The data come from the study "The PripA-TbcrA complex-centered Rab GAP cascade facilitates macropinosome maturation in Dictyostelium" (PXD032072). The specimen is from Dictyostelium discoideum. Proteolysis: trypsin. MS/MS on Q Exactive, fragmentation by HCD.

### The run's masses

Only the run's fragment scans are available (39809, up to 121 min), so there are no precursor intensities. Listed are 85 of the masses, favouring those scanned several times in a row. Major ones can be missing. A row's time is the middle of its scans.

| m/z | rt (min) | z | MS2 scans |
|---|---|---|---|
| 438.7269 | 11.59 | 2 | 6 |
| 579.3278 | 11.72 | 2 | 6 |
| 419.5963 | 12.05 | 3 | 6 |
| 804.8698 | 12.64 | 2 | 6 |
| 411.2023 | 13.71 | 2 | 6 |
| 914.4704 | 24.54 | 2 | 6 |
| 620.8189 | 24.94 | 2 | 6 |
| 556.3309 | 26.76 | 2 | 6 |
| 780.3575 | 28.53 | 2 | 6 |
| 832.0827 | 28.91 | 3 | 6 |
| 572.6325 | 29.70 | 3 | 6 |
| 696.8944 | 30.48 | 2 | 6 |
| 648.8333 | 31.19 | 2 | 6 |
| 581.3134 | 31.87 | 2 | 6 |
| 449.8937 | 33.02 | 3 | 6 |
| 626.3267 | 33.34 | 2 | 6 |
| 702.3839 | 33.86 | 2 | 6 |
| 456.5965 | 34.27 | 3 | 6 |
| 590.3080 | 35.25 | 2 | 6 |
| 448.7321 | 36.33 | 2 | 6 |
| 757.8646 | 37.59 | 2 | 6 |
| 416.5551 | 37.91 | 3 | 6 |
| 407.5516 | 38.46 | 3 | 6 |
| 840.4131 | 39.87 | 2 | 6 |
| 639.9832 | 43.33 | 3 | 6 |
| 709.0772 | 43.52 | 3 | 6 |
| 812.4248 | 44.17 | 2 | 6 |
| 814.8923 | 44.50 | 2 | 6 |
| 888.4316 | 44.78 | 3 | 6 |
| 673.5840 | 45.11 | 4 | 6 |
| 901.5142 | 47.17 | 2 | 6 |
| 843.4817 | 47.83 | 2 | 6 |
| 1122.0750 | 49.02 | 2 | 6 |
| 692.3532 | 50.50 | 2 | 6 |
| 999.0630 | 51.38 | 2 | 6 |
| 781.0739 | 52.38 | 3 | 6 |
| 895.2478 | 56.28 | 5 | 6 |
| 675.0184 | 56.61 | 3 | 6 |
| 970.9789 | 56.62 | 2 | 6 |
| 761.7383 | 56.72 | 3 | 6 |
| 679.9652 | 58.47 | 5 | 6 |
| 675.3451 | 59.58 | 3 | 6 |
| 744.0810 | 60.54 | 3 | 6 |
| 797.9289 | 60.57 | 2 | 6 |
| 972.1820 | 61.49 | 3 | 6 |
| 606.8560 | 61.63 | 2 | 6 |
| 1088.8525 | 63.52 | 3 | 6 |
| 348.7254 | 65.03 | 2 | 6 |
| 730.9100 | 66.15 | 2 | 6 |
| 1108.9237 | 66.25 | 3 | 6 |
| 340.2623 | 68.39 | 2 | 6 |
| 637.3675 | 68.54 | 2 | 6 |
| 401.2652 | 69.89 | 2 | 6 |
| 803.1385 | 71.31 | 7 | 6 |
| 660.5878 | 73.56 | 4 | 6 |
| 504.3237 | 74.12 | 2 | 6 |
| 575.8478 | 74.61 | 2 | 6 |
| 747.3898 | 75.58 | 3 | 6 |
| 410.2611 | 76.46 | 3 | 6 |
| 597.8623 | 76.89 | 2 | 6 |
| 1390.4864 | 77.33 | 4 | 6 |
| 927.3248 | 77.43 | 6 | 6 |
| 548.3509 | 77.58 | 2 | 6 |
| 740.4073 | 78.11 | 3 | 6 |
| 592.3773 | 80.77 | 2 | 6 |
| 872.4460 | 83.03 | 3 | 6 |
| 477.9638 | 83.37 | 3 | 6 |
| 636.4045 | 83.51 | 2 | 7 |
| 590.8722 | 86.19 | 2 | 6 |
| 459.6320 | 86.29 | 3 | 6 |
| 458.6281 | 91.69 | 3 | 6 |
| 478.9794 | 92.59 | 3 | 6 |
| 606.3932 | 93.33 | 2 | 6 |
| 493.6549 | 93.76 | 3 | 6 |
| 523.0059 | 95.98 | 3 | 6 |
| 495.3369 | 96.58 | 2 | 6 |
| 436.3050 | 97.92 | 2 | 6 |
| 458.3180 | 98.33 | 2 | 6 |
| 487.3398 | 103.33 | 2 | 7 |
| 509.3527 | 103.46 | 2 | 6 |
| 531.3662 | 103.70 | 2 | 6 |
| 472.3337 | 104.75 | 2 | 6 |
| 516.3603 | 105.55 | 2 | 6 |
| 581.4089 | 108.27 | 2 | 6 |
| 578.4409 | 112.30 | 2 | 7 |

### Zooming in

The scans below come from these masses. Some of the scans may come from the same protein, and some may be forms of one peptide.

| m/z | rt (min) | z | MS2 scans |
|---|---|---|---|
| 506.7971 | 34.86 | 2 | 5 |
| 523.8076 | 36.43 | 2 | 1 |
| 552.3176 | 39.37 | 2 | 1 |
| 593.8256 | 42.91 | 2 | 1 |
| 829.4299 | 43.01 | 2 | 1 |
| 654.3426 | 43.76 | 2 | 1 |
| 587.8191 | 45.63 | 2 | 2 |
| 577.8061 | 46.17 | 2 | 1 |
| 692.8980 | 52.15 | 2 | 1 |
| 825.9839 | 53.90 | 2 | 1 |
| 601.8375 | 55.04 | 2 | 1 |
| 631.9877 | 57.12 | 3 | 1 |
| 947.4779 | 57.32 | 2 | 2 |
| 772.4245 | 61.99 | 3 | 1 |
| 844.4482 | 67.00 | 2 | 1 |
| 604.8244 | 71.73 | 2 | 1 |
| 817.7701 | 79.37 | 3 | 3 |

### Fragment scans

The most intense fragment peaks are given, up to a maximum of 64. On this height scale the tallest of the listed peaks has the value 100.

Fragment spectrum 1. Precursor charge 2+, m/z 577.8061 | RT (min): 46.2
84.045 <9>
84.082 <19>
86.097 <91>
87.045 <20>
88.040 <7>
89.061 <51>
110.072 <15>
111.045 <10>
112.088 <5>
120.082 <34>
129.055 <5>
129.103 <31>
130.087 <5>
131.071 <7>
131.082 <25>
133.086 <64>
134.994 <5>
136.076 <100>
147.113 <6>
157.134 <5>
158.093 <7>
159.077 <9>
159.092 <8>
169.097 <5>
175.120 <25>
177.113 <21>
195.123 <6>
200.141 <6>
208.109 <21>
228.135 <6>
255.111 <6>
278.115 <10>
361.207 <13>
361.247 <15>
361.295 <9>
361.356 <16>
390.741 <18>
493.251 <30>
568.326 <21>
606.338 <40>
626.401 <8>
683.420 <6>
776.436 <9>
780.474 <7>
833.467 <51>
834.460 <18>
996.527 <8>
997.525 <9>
Explained peaks:
86.10	imm(L/I)
112.09	imm(R-NH3)
120.08	imm(F)
131.08	a(2)
136.08	imm(Y)
158.09	y(1)-NH3
159.08	b(2)
175.12	y(1)
228.14	internal GGI
278.12	internal YGG
493.25	y(4)
606.34	y(5)
776.44	y(7)
833.47	y(8)
996.53	y(9)
997.53	y(9) 13C
Call: SAYGGILGFNR
Confidence: high

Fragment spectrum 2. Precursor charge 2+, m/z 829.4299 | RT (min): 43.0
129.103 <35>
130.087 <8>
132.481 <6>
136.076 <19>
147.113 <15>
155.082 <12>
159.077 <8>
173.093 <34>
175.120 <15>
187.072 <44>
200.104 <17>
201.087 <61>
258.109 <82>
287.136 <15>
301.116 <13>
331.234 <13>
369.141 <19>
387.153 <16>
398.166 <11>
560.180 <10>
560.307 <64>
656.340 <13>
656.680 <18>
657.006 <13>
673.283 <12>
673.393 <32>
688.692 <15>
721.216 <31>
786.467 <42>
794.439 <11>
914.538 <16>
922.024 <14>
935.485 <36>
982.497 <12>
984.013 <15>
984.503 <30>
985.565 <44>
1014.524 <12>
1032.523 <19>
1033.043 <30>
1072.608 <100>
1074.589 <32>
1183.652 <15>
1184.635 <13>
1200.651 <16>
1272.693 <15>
Explained peaks:
129.10	y(1)-H2O
130.09	y(1)-NH3
147.11	y(1)
159.08	internal SA
173.09	a(2)
187.07	internal EG
200.10	internal AQ
201.09	b(2)
258.11	b(3)
287.14	internal AQS
301.12	internal NDA
331.23	y(3)
369.14	b(4)-H2O
387.15	b(4)
560.31	y(5)
673.28	b(7)
673.39	y(6)
786.47	y(7)
914.54	y(8)
985.57	y(9)
1072.61	y(10)
1183.65	y(11)-NH3
1200.65	y(11)
Call: AEGEAQSAQLINDAIK
Confidence: high

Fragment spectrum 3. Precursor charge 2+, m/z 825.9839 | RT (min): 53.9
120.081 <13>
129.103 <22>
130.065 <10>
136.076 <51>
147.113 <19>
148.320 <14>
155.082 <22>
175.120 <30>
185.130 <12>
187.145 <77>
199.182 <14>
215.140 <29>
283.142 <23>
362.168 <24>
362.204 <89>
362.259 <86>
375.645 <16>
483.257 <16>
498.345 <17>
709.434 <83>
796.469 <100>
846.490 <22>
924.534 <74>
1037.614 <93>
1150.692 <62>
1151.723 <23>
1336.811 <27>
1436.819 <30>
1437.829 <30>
Explained peaks:
175.12	y(1)
185.13	internal AL
187.15	a(2)
215.14	b(2)
483.26	b(6)-H2O
498.35	y(4)
709.43	y(6)
796.47	y(7)
924.53	y(8)
1037.61	y(9)
1150.69	y(10)
1436.82	y(14)
1437.83	y(14) 13C
Call: TITGGALLQSPNPIIR
Confidence: high

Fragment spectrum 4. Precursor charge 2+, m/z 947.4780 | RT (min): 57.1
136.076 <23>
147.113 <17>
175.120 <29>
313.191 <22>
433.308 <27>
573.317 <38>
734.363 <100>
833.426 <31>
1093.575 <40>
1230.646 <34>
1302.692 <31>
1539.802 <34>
Explained peaks:
136.08	imm(Y)
175.12	y(1)
734.36	y(5)
833.43	y(6)
1093.58	y(8)
1230.65	y(9)
Call: VYNEGTHFIVPWFER
Confidence: fairly high

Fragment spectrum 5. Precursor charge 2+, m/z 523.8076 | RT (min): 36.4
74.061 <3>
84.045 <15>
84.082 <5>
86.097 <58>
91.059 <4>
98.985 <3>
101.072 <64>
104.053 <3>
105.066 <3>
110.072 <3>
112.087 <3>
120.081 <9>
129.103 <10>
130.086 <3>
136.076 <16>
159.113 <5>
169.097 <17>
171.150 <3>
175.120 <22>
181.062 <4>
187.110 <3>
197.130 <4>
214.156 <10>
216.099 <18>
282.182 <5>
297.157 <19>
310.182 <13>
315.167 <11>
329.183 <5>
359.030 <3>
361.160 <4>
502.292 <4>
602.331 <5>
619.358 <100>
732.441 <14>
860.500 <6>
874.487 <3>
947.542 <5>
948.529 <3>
Explained peaks:
84.05	imm(Q-NH3)
86.10	imm(L/I)
101.07	imm(Q)
112.09	imm(R-NH3)
136.08	imm(Y)
159.11	a(2)
169.10	b(2)-H2O
175.12	y(1)
187.11	b(2)
216.10	internal SQ
282.18	internal LPA
297.16	b(3)-H2O
310.18	y(5)^2+
315.17	b(3)
329.18	internal SQL
602.33	y(5)-NH3
619.36	y(5)
732.44	y(6)
860.50	y(7)
Call: VSQLPAIYR
Confidence: high

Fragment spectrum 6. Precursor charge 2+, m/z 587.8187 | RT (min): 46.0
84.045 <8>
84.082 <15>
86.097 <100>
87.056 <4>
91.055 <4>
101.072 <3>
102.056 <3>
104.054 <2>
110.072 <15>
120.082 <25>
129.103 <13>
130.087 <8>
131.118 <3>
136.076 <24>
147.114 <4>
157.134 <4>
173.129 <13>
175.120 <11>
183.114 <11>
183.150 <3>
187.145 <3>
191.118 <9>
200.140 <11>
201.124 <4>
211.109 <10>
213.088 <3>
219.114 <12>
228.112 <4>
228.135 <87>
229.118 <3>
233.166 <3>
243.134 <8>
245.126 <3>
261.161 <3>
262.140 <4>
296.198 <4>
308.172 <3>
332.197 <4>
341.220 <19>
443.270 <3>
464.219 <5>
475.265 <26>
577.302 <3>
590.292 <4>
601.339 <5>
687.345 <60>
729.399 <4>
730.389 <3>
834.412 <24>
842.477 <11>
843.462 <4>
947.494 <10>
Explained peaks:
86.10	imm(L/I)
87.06	imm(N)
120.08	imm(F)
175.12	y(1)
200.14	a(2)
211.11	b(2)-NH3
213.09	internal PD
228.14	b(2)
233.17	internal IF-CO
245.13	y(2)-NH3
261.16	internal IF
341.22	b(3)
475.27	y(5)
590.29	y(6)
687.35	y(7)
834.41	y(8)
947.49	y(9)
Call: LNIFPDGGVSR
Confidence: high

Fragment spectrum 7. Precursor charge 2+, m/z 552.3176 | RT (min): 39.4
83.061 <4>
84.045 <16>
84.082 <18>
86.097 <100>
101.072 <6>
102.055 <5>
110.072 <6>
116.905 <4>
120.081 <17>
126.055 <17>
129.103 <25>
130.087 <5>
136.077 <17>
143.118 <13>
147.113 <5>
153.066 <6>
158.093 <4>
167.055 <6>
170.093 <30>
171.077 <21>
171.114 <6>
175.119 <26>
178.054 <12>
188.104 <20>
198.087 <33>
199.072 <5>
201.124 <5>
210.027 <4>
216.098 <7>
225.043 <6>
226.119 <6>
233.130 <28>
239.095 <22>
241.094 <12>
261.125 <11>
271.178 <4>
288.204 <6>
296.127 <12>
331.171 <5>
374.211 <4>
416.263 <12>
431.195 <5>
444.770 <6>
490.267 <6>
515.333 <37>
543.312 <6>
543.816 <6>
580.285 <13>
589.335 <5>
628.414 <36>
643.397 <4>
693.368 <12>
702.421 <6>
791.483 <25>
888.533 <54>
Explained peaks:
84.05	imm(Q-NH3)
86.10	imm(L/I)
101.07	a(1)
136.08	imm(Y)
158.09	y(1)-NH3
175.12	y(1)
188.10	a(2)
198.09	b(2)-H2O
199.07	b(2)-NH3
216.10	b(2)
233.13	internal PY-CO
261.13	internal PY
271.18	y(2)-NH3
288.20	y(2)
296.13	b(3)-NH3
374.21	internal PYL
416.26	y(3)
444.77	y(7)^2+
515.33	y(4)
543.31	prec-H2O^2+
543.82	prec-H2O^2+ 13C
628.41	y(5)
791.48	y(6)
888.53	y(7)
Call: QSPYLVQLR
Confidence: high

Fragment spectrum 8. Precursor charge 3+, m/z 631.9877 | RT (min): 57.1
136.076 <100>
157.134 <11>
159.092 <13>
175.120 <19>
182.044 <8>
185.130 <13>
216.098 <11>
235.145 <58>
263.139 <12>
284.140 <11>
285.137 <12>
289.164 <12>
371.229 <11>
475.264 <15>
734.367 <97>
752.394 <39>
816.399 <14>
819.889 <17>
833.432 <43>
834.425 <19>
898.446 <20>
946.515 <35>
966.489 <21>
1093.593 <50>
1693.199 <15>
Same neutral mass as scan 4, at another charge and at about the same time. The peaks in common include scan 4's y(1), y(5), y(6) and y(8).
Explained peaks:
136.08	imm(Y)
159.09	imm(W)
175.12	y(1)
235.15	a(2)
263.14	b(2)
284.14	internal PW
285.14	internal HF
734.37	y(5)
816.40	y(13)^2+
833.43	y(6)
946.52	y(7)
1093.59	y(8)
Call: VYNEGTHFIVPWFER
Confidence: fairly high

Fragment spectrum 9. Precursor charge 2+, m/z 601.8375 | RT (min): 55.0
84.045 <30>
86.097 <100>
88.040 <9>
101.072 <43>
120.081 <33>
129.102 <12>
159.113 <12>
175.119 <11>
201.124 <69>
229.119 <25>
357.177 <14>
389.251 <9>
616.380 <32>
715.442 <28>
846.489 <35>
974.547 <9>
Explained peaks:
84.05	imm(Q-NH3)
86.10	imm(L/I)
88.04	a(1)
101.07	imm(Q)
175.12	y(1)
201.12	a(2)
229.12	b(2)
357.18	b(3)
389.25	y(3)
616.38	y(5)
715.44	y(6)
846.49	y(7)
974.55	y(8)
Call: DLQMVNITIR
Confidence: high

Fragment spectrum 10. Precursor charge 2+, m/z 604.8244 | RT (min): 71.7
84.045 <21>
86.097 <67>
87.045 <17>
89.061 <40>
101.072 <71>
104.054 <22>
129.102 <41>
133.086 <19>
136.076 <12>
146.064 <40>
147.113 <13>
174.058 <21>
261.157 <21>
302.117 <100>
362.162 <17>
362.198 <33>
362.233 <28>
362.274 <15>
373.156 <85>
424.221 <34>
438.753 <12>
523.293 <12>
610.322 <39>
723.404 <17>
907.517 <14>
Explained peaks:
84.05	imm(Q-NH3)
86.10	imm(L/I)
101.07	imm(Q)
104.05	imm(M)
129.10	y(1)-H2O
136.08	imm(Y)
146.06	a(1)
147.11	y(1)
174.06	b(1)
261.16	y(2)
302.12	b(2)
373.16	b(3)
424.22	y(3)
523.29	y(4)
610.32	y(5)
723.40	y(6)
907.52	y(8)
Call: [+42.0106]-MQALLSVYNK
Confidence: high

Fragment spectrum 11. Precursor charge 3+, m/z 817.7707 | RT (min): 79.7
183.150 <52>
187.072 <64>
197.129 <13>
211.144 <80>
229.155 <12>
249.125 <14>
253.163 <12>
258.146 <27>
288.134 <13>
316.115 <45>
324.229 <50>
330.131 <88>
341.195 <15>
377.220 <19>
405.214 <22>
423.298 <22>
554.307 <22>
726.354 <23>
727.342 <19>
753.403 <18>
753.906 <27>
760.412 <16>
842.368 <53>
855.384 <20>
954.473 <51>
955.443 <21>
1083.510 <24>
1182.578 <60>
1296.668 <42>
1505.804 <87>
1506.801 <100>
Explained peaks: none
Call: no reliable match

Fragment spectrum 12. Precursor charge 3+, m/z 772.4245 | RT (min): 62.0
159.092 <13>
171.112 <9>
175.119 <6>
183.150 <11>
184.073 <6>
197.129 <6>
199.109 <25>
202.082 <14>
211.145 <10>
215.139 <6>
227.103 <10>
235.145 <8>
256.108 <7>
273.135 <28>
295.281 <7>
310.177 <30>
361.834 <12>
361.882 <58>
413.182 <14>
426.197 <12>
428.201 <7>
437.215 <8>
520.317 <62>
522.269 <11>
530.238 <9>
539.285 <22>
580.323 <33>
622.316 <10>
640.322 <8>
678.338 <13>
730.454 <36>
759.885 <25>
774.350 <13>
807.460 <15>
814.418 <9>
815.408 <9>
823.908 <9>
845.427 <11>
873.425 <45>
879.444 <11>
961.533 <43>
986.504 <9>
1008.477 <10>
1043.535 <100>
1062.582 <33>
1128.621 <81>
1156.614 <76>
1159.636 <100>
Explained peaks:
171.11	internal IG
183.15	internal LP-CO
199.11	internal PT
211.15	internal LP
310.18	y(2)
428.20	b(8)-H2O^2+
437.22	b(8)^2+
520.32	y(4)
522.27	b(10)^2+
530.24	b(5)
580.32	y(11)^2+
730.45	y(6)
774.35	b(7)
845.43	a(8)
873.43	b(8)
961.53	y(9)
986.50	b(9)
1043.54	b(10)
1062.58	y(10)
1128.62	a(11)
1156.61	b(11)
1159.64	y(11)
Call: SGDNRPFVIGLPTGSSPLPIYK
Confidence: high

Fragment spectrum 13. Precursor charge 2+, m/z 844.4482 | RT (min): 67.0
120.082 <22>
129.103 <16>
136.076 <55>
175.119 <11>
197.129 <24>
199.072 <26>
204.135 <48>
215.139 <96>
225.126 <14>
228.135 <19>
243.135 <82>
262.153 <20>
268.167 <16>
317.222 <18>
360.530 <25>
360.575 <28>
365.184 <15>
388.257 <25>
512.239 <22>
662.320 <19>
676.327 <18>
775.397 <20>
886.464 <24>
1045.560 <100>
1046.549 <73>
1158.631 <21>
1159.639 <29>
Explained peaks:
129.10	y(1)-H2O
204.14	y(2)
215.14	a(2)
225.13	b(2)-H2O
228.14	internal LN
243.14	b(2)
317.22	y(3)
388.26	y(4)
512.24	b(5)-H2O
1045.56	y(10)
1158.63	y(11)
1159.64	y(11) 13C
Call: ELASEISDDLNLALGK
Confidence: fairly high

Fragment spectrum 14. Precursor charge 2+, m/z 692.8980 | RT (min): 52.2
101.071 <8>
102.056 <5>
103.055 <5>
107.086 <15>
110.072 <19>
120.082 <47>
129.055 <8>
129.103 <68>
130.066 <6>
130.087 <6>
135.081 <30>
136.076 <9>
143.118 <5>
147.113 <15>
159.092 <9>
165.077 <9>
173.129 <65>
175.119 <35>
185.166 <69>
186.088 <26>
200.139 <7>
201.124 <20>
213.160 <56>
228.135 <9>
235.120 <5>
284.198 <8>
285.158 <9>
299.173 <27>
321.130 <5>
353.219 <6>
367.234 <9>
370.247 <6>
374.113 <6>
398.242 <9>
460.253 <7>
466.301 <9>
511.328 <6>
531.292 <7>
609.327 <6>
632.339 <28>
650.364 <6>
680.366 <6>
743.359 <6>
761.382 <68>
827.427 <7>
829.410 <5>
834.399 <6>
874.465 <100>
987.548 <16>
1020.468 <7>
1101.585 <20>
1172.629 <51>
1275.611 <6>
Explained peaks:
102.06	imm(E)
175.12	y(1)
185.17	a(2)
186.09	internal AN
200.14	internal NL-CO
213.16	b(2)
228.14	internal NL
284.20	b(3)
285.16	internal VAN
299.17	internal ANL
370.25	a(4)
398.24	b(4)
460.25	y(4)
511.33	b(5)
531.29	y(5)
632.34	y(6)
761.38	y(7)
874.47	y(8)
987.55	y(9)
1101.59	y(10)
1172.63	y(11)
Call: LVANLIETAGIDR
Confidence: high

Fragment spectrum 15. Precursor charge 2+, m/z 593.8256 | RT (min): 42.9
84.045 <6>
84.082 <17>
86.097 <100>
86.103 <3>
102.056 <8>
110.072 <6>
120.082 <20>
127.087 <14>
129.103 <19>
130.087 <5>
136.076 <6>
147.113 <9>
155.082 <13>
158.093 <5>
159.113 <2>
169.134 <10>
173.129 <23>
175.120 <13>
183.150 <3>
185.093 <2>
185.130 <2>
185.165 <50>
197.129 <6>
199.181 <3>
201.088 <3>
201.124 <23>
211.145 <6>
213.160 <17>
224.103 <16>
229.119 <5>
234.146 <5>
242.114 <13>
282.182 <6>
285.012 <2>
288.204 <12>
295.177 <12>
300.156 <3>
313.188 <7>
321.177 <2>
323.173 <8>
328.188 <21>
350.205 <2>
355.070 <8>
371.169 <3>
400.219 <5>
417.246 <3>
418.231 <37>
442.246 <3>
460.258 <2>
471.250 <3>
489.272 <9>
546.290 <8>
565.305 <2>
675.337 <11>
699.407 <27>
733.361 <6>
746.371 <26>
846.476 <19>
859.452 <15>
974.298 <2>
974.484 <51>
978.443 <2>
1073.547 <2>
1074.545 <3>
Explained peaks:
84.05	imm(E-H2O)
86.10	imm(L/I)
102.06	imm(E)
158.09	y(1)-NH3
175.12	y(1)
185.13	internal LA
185.17	a(2)
201.09	internal AE
201.12	internal DL-CO
213.16	b(2)
229.12	internal DL
288.20	y(2)
300.16	internal DLA
328.19	b(3)
400.22	y(3)-NH3
417.25	y(3)
546.29	y(4)
675.34	y(5)
746.37	y(6)
859.45	y(7)
974.48	y(8)
1073.55	y(9)
Call: LVDLAEEEIR
Confidence: high

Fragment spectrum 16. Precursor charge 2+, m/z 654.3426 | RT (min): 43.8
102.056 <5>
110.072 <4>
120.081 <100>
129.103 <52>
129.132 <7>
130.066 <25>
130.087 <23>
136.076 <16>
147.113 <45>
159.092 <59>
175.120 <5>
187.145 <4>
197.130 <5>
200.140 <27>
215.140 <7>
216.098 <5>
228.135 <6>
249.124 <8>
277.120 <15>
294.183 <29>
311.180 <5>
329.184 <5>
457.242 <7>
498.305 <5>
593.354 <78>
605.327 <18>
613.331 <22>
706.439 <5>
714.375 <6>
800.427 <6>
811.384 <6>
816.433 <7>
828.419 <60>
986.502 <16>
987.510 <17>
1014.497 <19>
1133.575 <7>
Explained peaks:
102.06	imm(E)
120.08	imm(F)
129.10	y(1)-H2O
130.09	y(1)-NH3
147.11	y(1)
159.09	imm(W)
216.10	internal TN
294.18	y(2)
498.31	b(4)
613.33	b(5)
714.38	b(6)
800.43	a(7)
811.38	b(7)-NH3
828.42	b(7)
986.50	a(8)
987.51	a(8) 13C
1014.50	b(8)
1133.58	y(9)-H2O
Call: RIEVDTNWFK
Confidence: fairly high

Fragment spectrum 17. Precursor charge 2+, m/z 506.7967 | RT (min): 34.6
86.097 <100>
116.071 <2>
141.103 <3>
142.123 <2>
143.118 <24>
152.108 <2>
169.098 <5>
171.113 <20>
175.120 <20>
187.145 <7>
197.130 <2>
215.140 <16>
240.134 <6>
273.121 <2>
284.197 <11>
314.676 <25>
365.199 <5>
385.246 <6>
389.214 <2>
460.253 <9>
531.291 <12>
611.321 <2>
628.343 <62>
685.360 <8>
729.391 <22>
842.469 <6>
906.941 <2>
Explained peaks: none
Call: none found

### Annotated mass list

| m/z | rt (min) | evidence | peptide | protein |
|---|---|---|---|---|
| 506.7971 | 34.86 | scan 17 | unknown | - |
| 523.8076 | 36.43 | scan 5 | VSQLPAIYR | phbB |
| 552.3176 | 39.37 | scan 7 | QSPYLVQLR | phbB |
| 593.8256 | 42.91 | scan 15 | LVDLAEEEIR | pppB |
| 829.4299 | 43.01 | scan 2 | AEGEAQSAQLINDAIK | phbB |
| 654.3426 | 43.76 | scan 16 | RIEVDTNWFK | allC |
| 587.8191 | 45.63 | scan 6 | LNIFPDGGVSR | allC |
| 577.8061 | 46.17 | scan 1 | SAYGGILGFNR | purH |
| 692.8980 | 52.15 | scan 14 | LVANLIETAGIDR | prsA |
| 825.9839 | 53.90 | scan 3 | TITGGALLQSPNPIIR | purH |
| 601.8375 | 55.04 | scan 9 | DLQMVNITIR | phbB |
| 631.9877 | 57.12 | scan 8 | VYNEGTHFIVPWFER | phbB |
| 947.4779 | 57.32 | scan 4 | VYNEGTHFIVPWFER | phbB |
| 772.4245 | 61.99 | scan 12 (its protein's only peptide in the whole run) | SGDNRPFVIGLPTGSSPLPIYK | gnpda1 (rests on one peptide) |
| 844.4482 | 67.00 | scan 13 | ELASEISDDLNLALGK | prsA |
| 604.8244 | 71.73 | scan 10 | [+42.0106]-MQALLSVYNK | purH |
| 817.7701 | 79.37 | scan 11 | unknown | - |

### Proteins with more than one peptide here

- Scans 1, 3 and 10: 3 peptides of Bifunctional purine biosynthesis protein purH (purH, Q86L14). These scans cover residues 1-10, 324-334 and 392-407 of its 542 residues.
- Scans 2, 4, 5, 7, 8 and 9: 5 peptides of Prohibitin-2 (phbB, Q54Q31). These scans cover residues 63-77, 98-107, 114-122 and 228-252 of its 293 residues.
- Scans 6 and 16: 2 peptides of Allantoicase (allC, Q54VL5). These scans cover residues 253-262 and 323-333 of its 369 residues.
- Scans 13 and 14: 2 peptides of Ribose-phosphate pyrophosphokinase A (prsA, Q54PA9). These scans cover residues 15-30 and 113-125 of its 317 residues.